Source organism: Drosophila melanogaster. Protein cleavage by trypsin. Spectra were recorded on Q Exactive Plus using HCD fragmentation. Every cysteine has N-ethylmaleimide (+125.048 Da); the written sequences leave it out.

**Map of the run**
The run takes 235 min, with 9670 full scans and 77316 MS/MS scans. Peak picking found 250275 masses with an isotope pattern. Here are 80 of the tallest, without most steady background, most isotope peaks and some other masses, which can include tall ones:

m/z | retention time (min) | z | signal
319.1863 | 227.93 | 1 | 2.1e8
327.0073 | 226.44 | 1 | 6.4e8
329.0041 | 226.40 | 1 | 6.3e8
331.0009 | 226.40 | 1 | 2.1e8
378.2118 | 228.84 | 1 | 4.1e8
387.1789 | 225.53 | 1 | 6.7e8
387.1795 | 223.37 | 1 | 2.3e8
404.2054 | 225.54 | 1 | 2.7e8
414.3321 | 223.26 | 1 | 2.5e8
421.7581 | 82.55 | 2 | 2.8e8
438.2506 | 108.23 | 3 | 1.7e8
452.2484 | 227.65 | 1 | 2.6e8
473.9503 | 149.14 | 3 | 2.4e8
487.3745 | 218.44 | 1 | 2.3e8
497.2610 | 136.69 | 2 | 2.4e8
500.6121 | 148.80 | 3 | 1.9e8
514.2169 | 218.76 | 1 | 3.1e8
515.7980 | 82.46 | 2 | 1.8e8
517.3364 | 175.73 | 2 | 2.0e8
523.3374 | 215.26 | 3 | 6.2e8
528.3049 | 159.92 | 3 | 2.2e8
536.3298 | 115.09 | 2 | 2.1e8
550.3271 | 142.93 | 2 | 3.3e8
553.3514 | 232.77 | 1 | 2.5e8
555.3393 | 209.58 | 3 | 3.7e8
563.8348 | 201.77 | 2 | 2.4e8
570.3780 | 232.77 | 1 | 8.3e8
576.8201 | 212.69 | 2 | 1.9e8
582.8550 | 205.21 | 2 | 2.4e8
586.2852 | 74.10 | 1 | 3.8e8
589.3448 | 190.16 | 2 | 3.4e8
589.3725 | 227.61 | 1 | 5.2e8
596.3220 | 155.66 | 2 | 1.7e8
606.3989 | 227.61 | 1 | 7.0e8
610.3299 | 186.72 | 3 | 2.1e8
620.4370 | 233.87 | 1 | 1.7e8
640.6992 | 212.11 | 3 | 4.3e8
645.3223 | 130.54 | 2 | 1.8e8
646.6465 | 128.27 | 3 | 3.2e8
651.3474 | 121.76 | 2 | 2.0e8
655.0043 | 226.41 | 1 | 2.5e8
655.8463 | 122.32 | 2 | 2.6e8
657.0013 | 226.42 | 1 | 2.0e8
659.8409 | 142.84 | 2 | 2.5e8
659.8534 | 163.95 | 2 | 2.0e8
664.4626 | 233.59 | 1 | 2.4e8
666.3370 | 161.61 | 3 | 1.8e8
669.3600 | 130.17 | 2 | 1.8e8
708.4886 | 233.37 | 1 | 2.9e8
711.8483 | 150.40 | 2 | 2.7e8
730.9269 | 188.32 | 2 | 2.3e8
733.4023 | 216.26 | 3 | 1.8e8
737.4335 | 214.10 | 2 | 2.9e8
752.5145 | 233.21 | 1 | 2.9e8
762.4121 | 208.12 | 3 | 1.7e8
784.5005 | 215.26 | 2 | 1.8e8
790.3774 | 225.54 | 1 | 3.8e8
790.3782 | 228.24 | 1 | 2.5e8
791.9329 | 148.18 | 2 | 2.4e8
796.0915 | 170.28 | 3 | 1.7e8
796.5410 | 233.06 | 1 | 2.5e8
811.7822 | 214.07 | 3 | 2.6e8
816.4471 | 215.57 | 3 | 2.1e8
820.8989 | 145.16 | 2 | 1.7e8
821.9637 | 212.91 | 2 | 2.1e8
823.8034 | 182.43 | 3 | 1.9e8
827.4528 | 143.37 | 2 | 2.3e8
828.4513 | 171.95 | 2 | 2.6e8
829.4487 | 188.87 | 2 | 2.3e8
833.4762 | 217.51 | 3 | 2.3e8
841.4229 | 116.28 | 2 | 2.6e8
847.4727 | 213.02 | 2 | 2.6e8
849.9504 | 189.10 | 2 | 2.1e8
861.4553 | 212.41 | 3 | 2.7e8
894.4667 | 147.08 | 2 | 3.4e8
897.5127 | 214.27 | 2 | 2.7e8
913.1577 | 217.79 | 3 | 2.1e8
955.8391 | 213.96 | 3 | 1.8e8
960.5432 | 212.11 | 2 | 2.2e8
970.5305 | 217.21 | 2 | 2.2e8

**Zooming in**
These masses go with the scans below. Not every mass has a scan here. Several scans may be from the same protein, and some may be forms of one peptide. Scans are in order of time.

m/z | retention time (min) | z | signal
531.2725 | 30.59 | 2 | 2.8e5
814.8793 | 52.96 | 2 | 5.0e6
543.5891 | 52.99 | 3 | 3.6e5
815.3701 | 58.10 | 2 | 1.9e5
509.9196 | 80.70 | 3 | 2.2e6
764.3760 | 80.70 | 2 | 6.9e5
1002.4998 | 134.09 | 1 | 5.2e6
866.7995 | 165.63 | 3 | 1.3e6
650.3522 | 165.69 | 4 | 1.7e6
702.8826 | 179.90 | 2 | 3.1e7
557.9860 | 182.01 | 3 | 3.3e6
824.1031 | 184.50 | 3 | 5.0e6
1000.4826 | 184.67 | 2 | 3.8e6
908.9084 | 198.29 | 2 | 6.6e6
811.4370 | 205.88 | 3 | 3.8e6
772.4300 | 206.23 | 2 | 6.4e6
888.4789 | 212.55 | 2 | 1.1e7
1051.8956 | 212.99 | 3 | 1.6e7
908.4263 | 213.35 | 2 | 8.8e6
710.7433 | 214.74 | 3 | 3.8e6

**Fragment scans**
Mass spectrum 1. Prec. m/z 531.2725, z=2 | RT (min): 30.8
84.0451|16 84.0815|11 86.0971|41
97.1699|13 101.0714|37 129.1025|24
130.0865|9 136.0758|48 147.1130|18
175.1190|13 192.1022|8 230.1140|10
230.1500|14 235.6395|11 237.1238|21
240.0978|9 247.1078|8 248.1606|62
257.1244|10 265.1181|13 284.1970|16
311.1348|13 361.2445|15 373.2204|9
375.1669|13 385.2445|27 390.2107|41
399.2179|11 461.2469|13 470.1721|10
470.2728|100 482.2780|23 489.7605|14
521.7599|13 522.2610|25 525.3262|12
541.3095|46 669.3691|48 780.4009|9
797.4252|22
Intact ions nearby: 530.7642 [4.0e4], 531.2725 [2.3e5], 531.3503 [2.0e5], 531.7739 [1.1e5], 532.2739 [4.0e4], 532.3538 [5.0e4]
Labelled peaks: y1 +R (175.1190) | y3 +PT (373.2204) | y4 +P (470.2728) | y4²⁺ (235.6395) | y5 +A (541.3095) | y6 +Q (669.3691) | y7 +Q (797.4252) | y7²⁺ (399.2179) | b2 +YT (265.1181) | y7-NH3 (780.4009) | y7-H2O²⁺ (390.2107) | b2-H2O (247.1078) | b3-H2O (375.1669) | a2 (237.1238) | int(TQ) (230.1140) | int(QQ) (257.1244) | immonium Q-NH3 (84.0451) | immonium Q (101.0714) | immonium Y (136.0758)
Potential peptides: {"YTQQAPPTR": "confident"}
Source protein: Eukaryotic translation initiation factor 4G1, isoform B (eIF4G1, A8DZ29)

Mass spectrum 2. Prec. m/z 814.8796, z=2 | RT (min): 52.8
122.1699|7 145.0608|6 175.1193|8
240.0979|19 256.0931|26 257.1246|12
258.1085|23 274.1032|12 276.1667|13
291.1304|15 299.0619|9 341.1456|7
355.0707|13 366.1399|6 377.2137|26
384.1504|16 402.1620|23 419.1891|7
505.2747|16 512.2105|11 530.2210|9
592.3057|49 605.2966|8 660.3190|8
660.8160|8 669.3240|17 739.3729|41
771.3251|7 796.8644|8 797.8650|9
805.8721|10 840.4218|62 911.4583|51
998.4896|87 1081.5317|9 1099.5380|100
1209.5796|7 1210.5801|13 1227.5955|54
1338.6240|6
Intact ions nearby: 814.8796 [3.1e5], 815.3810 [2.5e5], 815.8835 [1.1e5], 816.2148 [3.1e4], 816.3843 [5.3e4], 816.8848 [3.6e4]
Labelled peaks: y1 +R (175.1193) | y2 +T (276.1667) | y3 +T (377.2137) | y4 +Q (505.2747) | y5 +S (592.3057) | y6 +F (739.3729) | y7 +T (840.4218) | y8 +A (911.4583) | y9 +S (998.4896) | y10 +T (1099.5380) | y11 +Q (1227.5955) | b2 +GS (145.0608) | b3 +E (274.1032) | b4 +Q (402.1620) | b5 +Q (530.2210) | y10-H2O (1081.5317) | y11-H2O (1209.5796) | y11-NH3 (1210.5801) | y11-H2O²⁺ (605.2966) | y12-NH3 (1338.6240) | y12-H2O²⁺ (669.3240) | b3-H2O (256.0931) | b4-H2O (384.1504) | b5-H2O (512.2105) | b8-H2O (771.3251) | precursor-H2O²⁺ (805.8721) | int(EQ-H2O) (240.0979) | int(QQ) (257.1246) | int(EQ) (258.1085)
Potential peptides: {"GSEQQTSATFSQTTR": "confident"}
Source protein: Eukaryotic translation initiation factor 4G1, isoform B (eIF4G1, A8DZ29)

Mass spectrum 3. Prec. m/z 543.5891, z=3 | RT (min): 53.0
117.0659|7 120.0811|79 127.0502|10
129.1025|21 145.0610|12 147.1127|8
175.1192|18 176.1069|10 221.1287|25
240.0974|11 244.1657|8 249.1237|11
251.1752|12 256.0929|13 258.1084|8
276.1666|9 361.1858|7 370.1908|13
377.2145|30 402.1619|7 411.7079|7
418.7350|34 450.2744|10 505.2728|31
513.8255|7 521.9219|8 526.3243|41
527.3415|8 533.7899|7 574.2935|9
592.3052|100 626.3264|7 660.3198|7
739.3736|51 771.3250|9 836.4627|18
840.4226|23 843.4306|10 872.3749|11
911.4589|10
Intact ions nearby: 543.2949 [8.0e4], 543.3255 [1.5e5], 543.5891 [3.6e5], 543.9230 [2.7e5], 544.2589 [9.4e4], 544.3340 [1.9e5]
The same neutral mass as scan 2, in a different charge state and at about the same time. The peaks in common include that scan's y1, y2, y3, y4, y5, y6, y7 and y8.
Labelled peaks: y1 +R (175.1192) | y2 +T (276.1666) | y3 +T (377.2145) | y4 +Q (505.2728) | y5 +S (592.3052) | y6 +F (739.3736) | y6²⁺ (370.1908) | y7 +T (840.4226) | y8 +A (911.4589) | b2 +GS (145.0610) | b4 +EQ (402.1619) | y5-H2O (574.2935) | y6-H2O²⁺ (361.1858) | y7-H2O²⁺ (411.7079) | b2-H2O (127.0502) | b3-H2O (256.0929) | b8-H2O (771.3250) | b9-H2O (872.3749) | a2 (117.0659) | int(TF-CO) (221.1287) | int(EQ-H2O) (240.0974) | int(TF) (249.1237) | int(EQ) (258.1084) | immonium F (120.0811)
Potential peptides: {"GSEQQTSATFSQTTR": "confident"}
Source protein: Eukaryotic translation initiation factor 4G1, isoform B (eIF4G1, A8DZ29)

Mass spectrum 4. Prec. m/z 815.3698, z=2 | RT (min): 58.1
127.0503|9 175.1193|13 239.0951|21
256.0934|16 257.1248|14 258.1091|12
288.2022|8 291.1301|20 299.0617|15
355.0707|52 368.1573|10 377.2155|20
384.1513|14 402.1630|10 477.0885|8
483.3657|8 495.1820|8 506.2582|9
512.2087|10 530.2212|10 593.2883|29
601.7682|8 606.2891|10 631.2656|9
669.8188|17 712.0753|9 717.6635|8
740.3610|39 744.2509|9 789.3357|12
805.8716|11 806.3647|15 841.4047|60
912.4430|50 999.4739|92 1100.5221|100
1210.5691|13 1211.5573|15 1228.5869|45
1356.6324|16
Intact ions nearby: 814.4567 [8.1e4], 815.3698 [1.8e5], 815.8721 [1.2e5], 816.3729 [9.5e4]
Against scan 3, the neutral mass is about 0.98 Da heavier. Recurring here: that scan's b4, y1 and y3. Shifted by that mass: scan 3's y4 to 506.2582, y5 to 593.2883, y6 to 740.3610, y7 to 841.4047, y8 to 912.4430.
Labelled peaks: y1 +R (175.1193) | y3 +TT (377.2155) | y4 +Q[Deamidated] (506.2582) | y5 +S (593.2883) | y6 +F (740.3610) | y7 +T (841.4047) | y8 +A (912.4430) | y9 +S (999.4739) | y10 +T (1100.5221) | y11 +Q (1228.5869) | y12 +Q (1356.6324) | b4 (402.1630) | b5 +Q (530.2212) | b6 +T (631.2656) | b8 +SA (789.3357) | y11-H2O (1210.5691) | y11-NH3 (1211.5573) | y12-H2O²⁺ (669.8188) | b2-H2O (127.0503) | b3-H2O (256.0934) | b4-H2O (384.1513) | b5-H2O (512.2087) | precursor-H2O²⁺ (806.3647) | int(QQ) (257.1248) | int(EQ) (258.1091)
Potential peptides: {"GSEQQTSATFSQ[Deamidated]TTR": "confident"}
Source protein: Eukaryotic translation initiation factor 4G1, isoform B (eIF4G1, A8DZ29)

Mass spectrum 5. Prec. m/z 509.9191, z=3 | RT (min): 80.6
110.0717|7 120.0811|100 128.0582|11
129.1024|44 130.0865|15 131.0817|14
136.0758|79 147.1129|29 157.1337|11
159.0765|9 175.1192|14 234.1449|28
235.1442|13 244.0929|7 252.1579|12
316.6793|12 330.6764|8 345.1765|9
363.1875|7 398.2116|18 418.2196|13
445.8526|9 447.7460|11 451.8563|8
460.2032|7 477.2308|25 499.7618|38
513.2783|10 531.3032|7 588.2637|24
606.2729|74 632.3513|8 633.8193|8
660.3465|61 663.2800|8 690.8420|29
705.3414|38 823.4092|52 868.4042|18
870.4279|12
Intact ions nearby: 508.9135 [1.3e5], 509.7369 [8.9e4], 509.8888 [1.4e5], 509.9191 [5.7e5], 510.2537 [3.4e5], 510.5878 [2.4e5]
Labelled peaks: y1 +K (147.1129) | y2 +S (234.1449) | y3 +E (363.1875) | y4 +N (477.2308) | y5 +E (606.2729) | y6 +V (705.3414) | y7 +Y (868.4042) | y10²⁺ +RLE (633.8193) | y11²⁺ +N (690.8420) | b3 +FNR (418.2196) | b4 +L (531.3032) | b5 +E (660.3465) | b5²⁺ (330.6764) | b6 +Y (823.4092) | y1-H2O (129.1024) | y1-NH3 (130.0865) | y3-H2O (345.1765) | y4-NH3 (460.2032) | y5-H2O (588.2637) | a5 (632.3513) | int(EN) (244.0929) | int(NRLE) (513.2783) | immonium F (120.0811) | immonium Y (136.0758)
Potential peptides: {"FNRLEYVENESK": "confident"}
Source protein: Eukaryotic translation initiation factor 4G1, isoform B (eIF4G1, A8DZ29)

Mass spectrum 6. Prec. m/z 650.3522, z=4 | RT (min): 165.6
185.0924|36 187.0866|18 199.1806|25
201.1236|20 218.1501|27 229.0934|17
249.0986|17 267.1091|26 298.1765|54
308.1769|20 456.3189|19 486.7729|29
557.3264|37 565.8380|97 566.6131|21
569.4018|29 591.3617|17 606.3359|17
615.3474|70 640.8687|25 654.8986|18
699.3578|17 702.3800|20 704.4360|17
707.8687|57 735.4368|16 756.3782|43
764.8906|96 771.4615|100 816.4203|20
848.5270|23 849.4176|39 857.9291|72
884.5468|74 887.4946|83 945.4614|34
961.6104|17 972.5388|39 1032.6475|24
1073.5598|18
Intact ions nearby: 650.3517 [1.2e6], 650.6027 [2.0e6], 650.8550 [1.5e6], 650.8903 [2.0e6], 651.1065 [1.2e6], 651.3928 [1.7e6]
Labelled peaks: y2 +AK (218.1501) | y6 (615.3474) | y6²⁺ (308.1769) | y7 +S (702.3800) | y8 +N (816.4203) | y9 +E (945.4614) | y10 +K (1073.5598) | y13²⁺ +NNL (707.8687) | y14²⁺ +N (764.8906) | y15²⁺ +W (857.9291) | b4 (456.3189) | b5 +I (569.4018) | b7 +SD (771.4615) | b8 +L (884.5468) | y2-NH3 (201.1236) | y13-NH3²⁺ (699.3578) | y14-NH3²⁺ (756.3782) | y15-NH3²⁺ (849.4176) | int(SP) (185.0924) | int(NN) (229.0934)
Potential peptides: {"KILTISDLWNNNLKENSPSNVAK": "confident"}
Source protein: Eukaryotic translation initiation factor 4G1, isoform B (eIF4G1, A8DZ29)

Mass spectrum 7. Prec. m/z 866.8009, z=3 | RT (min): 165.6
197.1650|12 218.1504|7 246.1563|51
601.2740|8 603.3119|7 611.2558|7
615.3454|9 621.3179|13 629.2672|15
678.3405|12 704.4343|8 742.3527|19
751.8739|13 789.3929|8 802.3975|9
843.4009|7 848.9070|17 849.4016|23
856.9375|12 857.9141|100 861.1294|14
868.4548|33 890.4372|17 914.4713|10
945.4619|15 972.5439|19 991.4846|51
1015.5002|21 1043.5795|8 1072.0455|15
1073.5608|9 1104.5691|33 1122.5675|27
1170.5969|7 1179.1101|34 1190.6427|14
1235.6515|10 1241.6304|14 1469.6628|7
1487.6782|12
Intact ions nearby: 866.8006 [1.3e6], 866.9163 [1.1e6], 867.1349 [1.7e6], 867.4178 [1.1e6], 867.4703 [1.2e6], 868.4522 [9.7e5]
Same neutral mass as scan 6, at another charge and at about the same time. Recurring here: scan 6's y2, y6, y9 and y10.
Labelled peaks: y2 +AK (218.1504) | y6 (615.3454) | y9 +ENS (945.4619) | y10 +K (1073.5608) | y16²⁺ (914.4713) | y18²⁺ +SD (1015.5002) | y19²⁺ +I (1072.0455) | y20²⁺ +T (1122.5675) | y21²⁺ +L (1179.1101) | y22²⁺ +I (1235.6515) | y21-NH3²⁺ (1170.5969) | precursor-NH3³⁺ (861.1294)
Potential peptides: {"KILTISDLWNNNLKENSPSNVAK": "confident"}
Source protein: Eukaryotic translation initiation factor 4G1, isoform B (eIF4G1, A8DZ29)
Probable second peptide in the scan: ETFNHLTTWLEDAR, charge 2, m/z 866.92; its peaks: y2 (246.1563) | y5 (603.3119) | b5 (629.2672) | b6 (742.3527) | y6 (789.3929) | b7 (843.4009) | y7 (890.4372) | y8 (991.4846) | y9 (1104.5691) | y10 (1241.6304) | b12 (1487.6782)

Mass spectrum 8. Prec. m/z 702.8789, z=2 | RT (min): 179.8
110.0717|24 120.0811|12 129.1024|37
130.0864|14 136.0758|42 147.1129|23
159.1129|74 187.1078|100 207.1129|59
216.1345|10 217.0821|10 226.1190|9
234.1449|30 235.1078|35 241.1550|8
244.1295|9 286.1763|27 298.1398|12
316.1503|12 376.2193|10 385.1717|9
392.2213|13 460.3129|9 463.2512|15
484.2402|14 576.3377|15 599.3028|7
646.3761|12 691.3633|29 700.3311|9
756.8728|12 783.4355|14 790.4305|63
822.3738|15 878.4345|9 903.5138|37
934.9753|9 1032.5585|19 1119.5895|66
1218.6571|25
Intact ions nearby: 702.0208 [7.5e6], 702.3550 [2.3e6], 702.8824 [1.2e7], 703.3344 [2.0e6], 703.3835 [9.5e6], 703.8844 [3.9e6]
Labelled peaks: y1 +K (147.1129) | y2 +S (234.1449) | y4 +AA (376.2193) | y5 +S (463.2512) | y6 +L (576.3377) | y7 +D (691.3633) | y8 +V (790.4305) | y9 +I (903.5138) | y10 +E (1032.5585) | y11 +S (1119.5895) | y12 +V (1218.6571) | b2 +SV (187.1078) | b3 +V (286.1763) | y1-H2O (129.1024) | y1-NH3 (130.0864) | y2-H2O (216.1345) | b5-H2O (484.2402) | a2 (159.1129) | int(SE) (217.0821) | int(VSE-H2O) (298.1398) | int(VSE) (316.1503)
Potential peptides: {"SVVSEIVDLSAASK": "fairly confident"}
Source protein: Eukaryotic translation initiation factor 4G1, isoform B (eIF4G1, A8DZ29)

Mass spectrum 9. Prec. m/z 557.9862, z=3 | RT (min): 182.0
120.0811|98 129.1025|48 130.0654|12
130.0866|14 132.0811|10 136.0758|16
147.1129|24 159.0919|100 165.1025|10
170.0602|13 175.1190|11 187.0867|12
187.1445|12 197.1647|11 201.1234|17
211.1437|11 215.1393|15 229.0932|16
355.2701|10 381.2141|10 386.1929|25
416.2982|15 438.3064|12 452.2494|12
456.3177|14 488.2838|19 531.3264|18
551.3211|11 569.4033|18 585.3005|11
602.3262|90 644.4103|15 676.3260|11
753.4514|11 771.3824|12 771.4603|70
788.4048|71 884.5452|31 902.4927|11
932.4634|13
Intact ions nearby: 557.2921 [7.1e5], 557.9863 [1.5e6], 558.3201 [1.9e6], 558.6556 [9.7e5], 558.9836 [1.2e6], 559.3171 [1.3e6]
Against scan 6, this peptide measures about 926.44 Da lighter. The peaks in common include that scan's b4, b5, b7 and b8. Moved by the same mass: that scan's y10 to 147.1129 (y1 here).
Labelled peaks: y1 +K (147.1129) | y4 +NNL (488.2838) | y5 +N (602.3262) | y6 +W (788.4048) | b3 +KIL (355.2701) | b4 +T (456.3177) | b5 +I (569.4033) | b7 +SD (771.4603) | b8 +L (884.5452) | y1-H2O (129.1025) | y1-NH3 (130.0866) | y5-NH3 (585.3005) | y6-NH3 (771.3824) | y6-NH3²⁺ (386.1929) | b4-H2O (438.3064) | b7-H2O (753.4514) | int(LT-CO) (187.1445) | int(IS) (201.1234) | int(LT) (215.1393) | int(NN) (229.0932) | immonium W (159.0919)
Potential peptides: {"KILTISDLWNNNLK": "confident"}
Source protein: Eukaryotic translation initiation factor 4G1, isoform B (eIF4G1, A8DZ29)

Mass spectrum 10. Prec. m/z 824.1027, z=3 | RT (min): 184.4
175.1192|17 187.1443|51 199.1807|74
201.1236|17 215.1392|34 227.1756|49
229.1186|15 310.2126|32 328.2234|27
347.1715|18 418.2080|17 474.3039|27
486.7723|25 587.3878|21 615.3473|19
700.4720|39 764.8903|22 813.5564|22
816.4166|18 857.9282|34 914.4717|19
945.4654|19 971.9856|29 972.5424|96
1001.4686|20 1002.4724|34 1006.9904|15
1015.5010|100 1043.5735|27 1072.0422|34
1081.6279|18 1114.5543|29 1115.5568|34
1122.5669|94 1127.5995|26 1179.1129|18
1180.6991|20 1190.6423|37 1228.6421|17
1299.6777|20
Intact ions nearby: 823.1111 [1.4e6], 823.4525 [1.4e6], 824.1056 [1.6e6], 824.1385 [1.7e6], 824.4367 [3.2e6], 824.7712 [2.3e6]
Relative to scan 6, this peptide measures about 128.09 Da lighter. Shared peaks include that scan's y6, y8, y9, y14²⁺ and y15²⁺. Shifted by that mass: scan 6's b4 to 328.2234 (b3 here).
Labelled peaks: y6 (615.3473) | y8 +NS (816.4166) | y9 +E (945.4654) | y14²⁺ (764.8903) | y15²⁺ +W (857.9282) | y16²⁺ +L (914.4717) | y17²⁺ +D (971.9856) | y18²⁺ +S (1015.5010) | y19²⁺ +I (1072.0422) | y20²⁺ +T (1122.5669) | y21²⁺ +L (1179.1129) | b2 +IL (227.1756) | b3 +T (328.2234) | y2-NH3 (201.1236) | y18-NH3²⁺ (1006.9904) | b3-H2O (310.2126) | a2 (199.1807) | int(LT-CO) (187.1443) | int(LT) (215.1392) | int(DL) (229.1186)
Potential peptides: {"ILTISDLWNNNLKENSPSNVAK": "confident"}
Source protein: Eukaryotic translation initiation factor 4G1, isoform B (eIF4G1, A8DZ29)
Probable second peptide in the scan: AFQALIDAYGVASYR, charge 2, m/z 822.92; its peaks: y1 (175.1192) | b3 (347.1715) | b4 (418.2080) | y9 (1001.4686) | y10 (1114.5543)

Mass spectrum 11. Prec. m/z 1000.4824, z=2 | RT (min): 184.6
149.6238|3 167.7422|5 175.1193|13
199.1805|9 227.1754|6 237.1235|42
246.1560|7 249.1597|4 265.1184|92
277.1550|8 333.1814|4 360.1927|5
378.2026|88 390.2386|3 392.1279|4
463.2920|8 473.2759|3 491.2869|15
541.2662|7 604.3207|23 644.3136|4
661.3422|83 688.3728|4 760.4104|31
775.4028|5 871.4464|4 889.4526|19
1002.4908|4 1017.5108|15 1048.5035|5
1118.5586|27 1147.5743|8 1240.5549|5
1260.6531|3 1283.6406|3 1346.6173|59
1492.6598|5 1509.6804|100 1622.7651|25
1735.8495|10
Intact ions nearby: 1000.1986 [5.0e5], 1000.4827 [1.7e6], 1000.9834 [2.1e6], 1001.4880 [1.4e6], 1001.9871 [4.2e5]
Labelled peaks: y1 +R (175.1193) | y2 +A (246.1560) | y5 +PNF (604.3207) | y6 +G (661.3422) | y7 +V (760.4104) | y8 +E (889.4526) | y9 +Q (1017.5108) | y10 +T (1118.5586) | y11 +C (1346.6173) | y12 +Y (1509.6804) | y13 +I (1622.7651) | y14 +L (1735.8495) | b2 +TY (265.1184) | b3 +L (378.2026) | b4 +I (491.2869) | b9 (1240.5549) | y6-NH3 (644.3136) | y8-H2O (871.4464) | y12-NH3 (1492.6598) | b3-H2O (360.1927) | b4-H2O (473.2759) | a2 (237.1235) | a4 (463.2920) | int(LI-CO) (199.1805) | int(LI) (227.1754) | int(YL-CO) (249.1597) | int(YL) (277.1550) | int(YLI) (390.2386) | int(YC) (392.1279)
Potential peptides: {"TYLIYCTQEVGPNFAR": "confident"}
Source protein: Eukaryotic translation initiation factor 4G1, isoform B (eIF4G1, A8DZ29)

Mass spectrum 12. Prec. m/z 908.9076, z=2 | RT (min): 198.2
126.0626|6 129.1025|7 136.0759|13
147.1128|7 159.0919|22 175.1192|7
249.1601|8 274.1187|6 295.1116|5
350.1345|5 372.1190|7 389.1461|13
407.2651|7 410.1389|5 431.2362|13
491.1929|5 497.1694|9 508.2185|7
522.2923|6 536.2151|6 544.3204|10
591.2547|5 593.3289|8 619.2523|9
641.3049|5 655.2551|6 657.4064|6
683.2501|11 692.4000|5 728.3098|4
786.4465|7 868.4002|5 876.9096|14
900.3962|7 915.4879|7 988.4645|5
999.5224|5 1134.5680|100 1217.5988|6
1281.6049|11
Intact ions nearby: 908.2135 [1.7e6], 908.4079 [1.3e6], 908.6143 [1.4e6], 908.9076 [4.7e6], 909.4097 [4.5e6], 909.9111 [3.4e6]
Labelled peaks: y1 +K (147.1128) | y3 +FI (407.2651) | y4 +D (522.2923) | y5 +A (593.3289) | y6 +V (692.4000) | y10 (1134.5680) | y11 +M[Oxidation] (1281.6049) | y11²⁺ (641.3049) | b2 +WS (274.1187) | b3 +D (389.1461) | b4 +F (536.2151) | b5 +M[Oxidation] (683.2501) | y1-H2O (129.1025) | y11-CH4SO (1217.5988) | b5-CH4SO (619.2523) | a4 (508.2185) | a5 (655.2551) | precursor-CH4SO²⁺ (876.9096) | precursor-NH3²⁺ (900.3962) | int(FM[Oxidation]) (295.1116) | int(SDF) (350.1345) | int(DFM[Oxidation]) (410.1389) | int(SDFM[Oxidation]) (497.1694) | immonium W (159.0919)
Potential peptides: {"WSDFM[Oxidation]PESEVADFIK": "confident"}
Source protein: Eukaryotic translation initiation factor 4G1, isoform B (eIF4G1, A8DZ29)

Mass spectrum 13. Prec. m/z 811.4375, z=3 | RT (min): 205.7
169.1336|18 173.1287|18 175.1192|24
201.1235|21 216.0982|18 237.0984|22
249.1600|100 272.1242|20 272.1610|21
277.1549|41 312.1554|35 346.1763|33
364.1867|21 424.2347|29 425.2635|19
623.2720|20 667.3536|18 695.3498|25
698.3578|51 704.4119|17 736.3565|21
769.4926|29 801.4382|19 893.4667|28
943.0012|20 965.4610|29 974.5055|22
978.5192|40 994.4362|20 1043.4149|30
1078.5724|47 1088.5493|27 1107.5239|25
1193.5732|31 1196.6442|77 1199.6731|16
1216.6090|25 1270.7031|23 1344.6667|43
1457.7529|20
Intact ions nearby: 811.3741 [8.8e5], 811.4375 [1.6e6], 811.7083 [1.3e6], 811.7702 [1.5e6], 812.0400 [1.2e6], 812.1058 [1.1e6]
Labelled peaks: y1 +R (175.1192) | y3 +HL (425.2635) | y6 +SAD (698.3578) | y8 +YI (974.5055) | y9 +N (1088.5493) | y10 +Q (1216.6090) | y11 +Q (1344.6667) | y12 +I (1457.7529) | y15²⁺ +SQL (893.4667) | y16²⁺ +V (943.0012) | y17²⁺ +A (978.5192) | y19²⁺ +SI (1078.5724) | b2 +YL (277.1549) | b3 +S (364.1867) | b3-H2O (346.1763) | b11-NH3 (1199.6731) | a2 (249.1600) | int(LS-CO) (173.1287) | int(LS) (201.1235) | int(SQ) (216.0982) | int(SIA) (272.1610)
Potential peptides: {"YLSIAVSQLIQQNYISADHLR": "confident"}
Source protein: Eukaryotic translation initiation factor 4G1, isoform B (eIF4G1, A8DZ29)

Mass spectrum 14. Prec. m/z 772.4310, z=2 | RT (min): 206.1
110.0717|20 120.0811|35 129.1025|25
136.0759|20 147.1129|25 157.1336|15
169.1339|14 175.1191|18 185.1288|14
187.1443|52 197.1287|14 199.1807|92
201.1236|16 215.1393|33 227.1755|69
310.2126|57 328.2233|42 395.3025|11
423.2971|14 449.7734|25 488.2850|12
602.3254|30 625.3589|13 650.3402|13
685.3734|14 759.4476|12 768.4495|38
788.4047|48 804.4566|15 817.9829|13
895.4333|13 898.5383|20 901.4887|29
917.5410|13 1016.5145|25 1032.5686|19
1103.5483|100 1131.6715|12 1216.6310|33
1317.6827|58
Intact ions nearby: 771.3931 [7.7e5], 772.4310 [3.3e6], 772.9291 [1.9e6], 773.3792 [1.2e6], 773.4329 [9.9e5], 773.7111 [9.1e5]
Against scan 9, this peptide measures about 128.09 Da lighter. Recurring here: scan 9's y1, y4, y5 and y6. Shifted by that mass: that scan's b3 to 227.1755 (b2 here), b4 to 328.2233 (b3 here).
Labelled peaks: y1 +K (147.1129) | y4 +NNL (488.2850) | y5 +N (602.3254) | y6 +W (788.4047) | y7 +L (901.4887) | y8 +D (1016.5145) | y9 +S (1103.5483) | y10 +I (1216.6310) | y11 +T (1317.6827) | b2 +IL (227.1755) | b3 +T (328.2233) | y1-H2O (129.1025) | y11-H2O²⁺ (650.3402) | b3-H2O (310.2126) | b4-H2O (423.2971) | b6-H2O (625.3589) | a2 (199.1807) | int(LT-CO) (187.1443) | int(LT-H2O) (197.1287) | int(IS) (201.1236) | int(LT) (215.1393)
Potential peptides: {"ILTISDLWNNNLK": "confident"}
Source protein: Eukaryotic translation initiation factor 4G1, isoform B (eIF4G1, A8DZ29)

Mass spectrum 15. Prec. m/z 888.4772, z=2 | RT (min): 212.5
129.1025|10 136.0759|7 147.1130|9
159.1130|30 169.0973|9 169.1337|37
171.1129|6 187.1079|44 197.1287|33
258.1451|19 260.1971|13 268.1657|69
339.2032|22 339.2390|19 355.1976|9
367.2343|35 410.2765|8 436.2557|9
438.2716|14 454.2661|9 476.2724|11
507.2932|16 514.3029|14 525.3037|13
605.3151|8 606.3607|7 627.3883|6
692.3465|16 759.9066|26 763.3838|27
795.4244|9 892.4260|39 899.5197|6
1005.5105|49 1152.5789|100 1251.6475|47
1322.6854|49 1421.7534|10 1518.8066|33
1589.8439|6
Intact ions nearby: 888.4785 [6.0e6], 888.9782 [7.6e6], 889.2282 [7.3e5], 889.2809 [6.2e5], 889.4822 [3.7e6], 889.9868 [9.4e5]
Labelled peaks: y1 +K (147.1130) | y2 +L (260.1971) | y4 +TD (476.2724) | y5 +E (605.3151) | y6 +S (692.3465) | y7 +A (763.3838) | y8 +E (892.4260) | y9 +I (1005.5105) | y10 +F (1152.5789) | y11 +V (1251.6475) | y12 +A (1322.6854) | y13 +V (1421.7534) | y14 +P (1518.8066) | y14²⁺ (759.9066) | y15 +A (1589.8439) | y15²⁺ (795.4244) | b2 +SV (187.1079) | b3 +A (258.1451) | b4 +P (355.1976) | b5 +V (454.2661) | b6 +A (525.3037) | y1-H2O (129.1025) | b2-H2O (169.0973) | b5-H2O (436.2557) | b6-H2O (507.2932) | b7-H2O (606.3607) | a2 (159.1130) | int(PV-CO) (169.1337) | int(VA) (171.1129) | int(PV) (197.1287) | int(VAP) (268.1657) | int(APVA) (339.2032) | int(VAPV) (367.2343) | int(PVAVF) (514.3029) | int(PVAVFI) (627.3883)
Potential peptides: {"SVAPVAVFIEASETDLK": "confident"}
Source protein: Eukaryotic translation initiation factor 4G1, isoform B (eIF4G1, A8DZ29)

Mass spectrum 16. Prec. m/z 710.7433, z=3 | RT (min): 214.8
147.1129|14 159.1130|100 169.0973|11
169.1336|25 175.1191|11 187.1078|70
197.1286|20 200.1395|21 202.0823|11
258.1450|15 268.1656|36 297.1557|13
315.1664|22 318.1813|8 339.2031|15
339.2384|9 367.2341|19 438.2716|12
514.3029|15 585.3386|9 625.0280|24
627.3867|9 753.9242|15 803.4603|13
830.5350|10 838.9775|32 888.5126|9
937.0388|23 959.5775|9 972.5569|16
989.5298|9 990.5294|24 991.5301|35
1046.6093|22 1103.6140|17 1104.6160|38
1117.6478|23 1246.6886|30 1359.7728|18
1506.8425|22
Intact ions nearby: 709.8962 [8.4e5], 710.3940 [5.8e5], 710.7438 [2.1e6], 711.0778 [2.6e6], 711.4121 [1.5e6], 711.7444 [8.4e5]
Against scan 15, the neutral mass is about 354.27 Da heavier. The peaks in common include that scan's b2, b3 and y1. Shifted by that mass: that scan's y4 to 830.5350 (y7 here), y5 to 959.5775 (y8 here), y6 to 1046.6093 (y9 here), y7 to 1117.6478 (y10 here), y8 to 1246.6886 (y11 here).
Labelled peaks: y1 +K (147.1129) | y7 (830.5350) | y8 +E (959.5775) | y9 +S (1046.6093) | y10 +A (1117.6478) | y11 +E (1246.6886) | y12 +I (1359.7728) | y13 +F (1506.8425) | y13²⁺ (753.9242) | y14²⁺ +V (803.4603) | y15²⁺ +A (838.9775) | y16²⁺ +V (888.5126) | y17²⁺ +P (937.0388) | y17³⁺ (625.0280) | y18²⁺ +A (972.5569) | b2 +SV (187.1078) | b3 +A (258.1450) | b2-H2O (169.0973) | a2 (159.1130) | int(PV-CO) (169.1336) | int(PV) (197.1286) | int(VAP) (268.1656) | int(AVF) (318.1813) | int(APVA) (339.2031) | int(VAPV) (367.2341) | int(PVAVF) (514.3029) | int(PVAVFI) (627.3867)
Potential peptides: {"SVAPVAVFIEASETDLKLIK": "confident"}
Source protein: Eukaryotic translation initiation factor 4G1, isoform B (eIF4G1, A8DZ29)

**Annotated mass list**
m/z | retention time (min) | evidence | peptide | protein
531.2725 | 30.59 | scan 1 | YTQQAPPTR | eIF4G1
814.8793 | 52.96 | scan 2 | GSEQQTSATFSQTTR | eIF4G1
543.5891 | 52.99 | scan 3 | GSEQQTSATFSQTTR | eIF4G1
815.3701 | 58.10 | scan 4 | GSEQQTSATFSQ[Deamidated]TTR | eIF4G1
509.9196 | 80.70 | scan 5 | FNRLEYVENESK | eIF4G1
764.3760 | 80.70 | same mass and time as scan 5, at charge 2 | FNRLEYVENESK | eIF4G1
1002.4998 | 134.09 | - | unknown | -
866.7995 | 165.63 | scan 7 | KILTISDLWNNNLKENSPSNVAK | eIF4G1
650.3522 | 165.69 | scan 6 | KILTISDLWNNNLKENSPSNVAK | eIF4G1
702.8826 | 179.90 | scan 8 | SVVSEIVDLSAASK | eIF4G1
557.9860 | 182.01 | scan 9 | KILTISDLWNNNLK | eIF4G1
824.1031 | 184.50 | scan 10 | ILTISDLWNNNLKENSPSNVAK | eIF4G1
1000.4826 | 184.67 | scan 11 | TYLIYCTQEVGPNFAR | eIF4G1
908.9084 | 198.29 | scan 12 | WSDFM[Oxidation]PESEVADFIK | eIF4G1
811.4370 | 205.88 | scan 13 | YLSIAVSQLIQQNYISADHLR | eIF4G1
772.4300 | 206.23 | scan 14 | ILTISDLWNNNLK | eIF4G1
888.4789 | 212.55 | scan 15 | SVAPVAVFIEASETDLK | eIF4G1
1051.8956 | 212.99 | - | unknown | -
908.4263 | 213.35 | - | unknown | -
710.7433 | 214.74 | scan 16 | SVAPVAVFIEASETDLKLIK | eIF4G1

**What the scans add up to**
- Scans 1, 2, 3, 4, 5, 6, 7, 8, 9, 10, 11, 12, 13, 14, 15 and 16: 13 peptides of Eukaryotic translation initiation factor 4G1, isoform B (eIF4G1, A8DZ29). These scans cover residues 1499-1507, 1529-1577, 1619-1639, 1674-1696, 1701-1716 and 1726-1752 of its 1919 residues.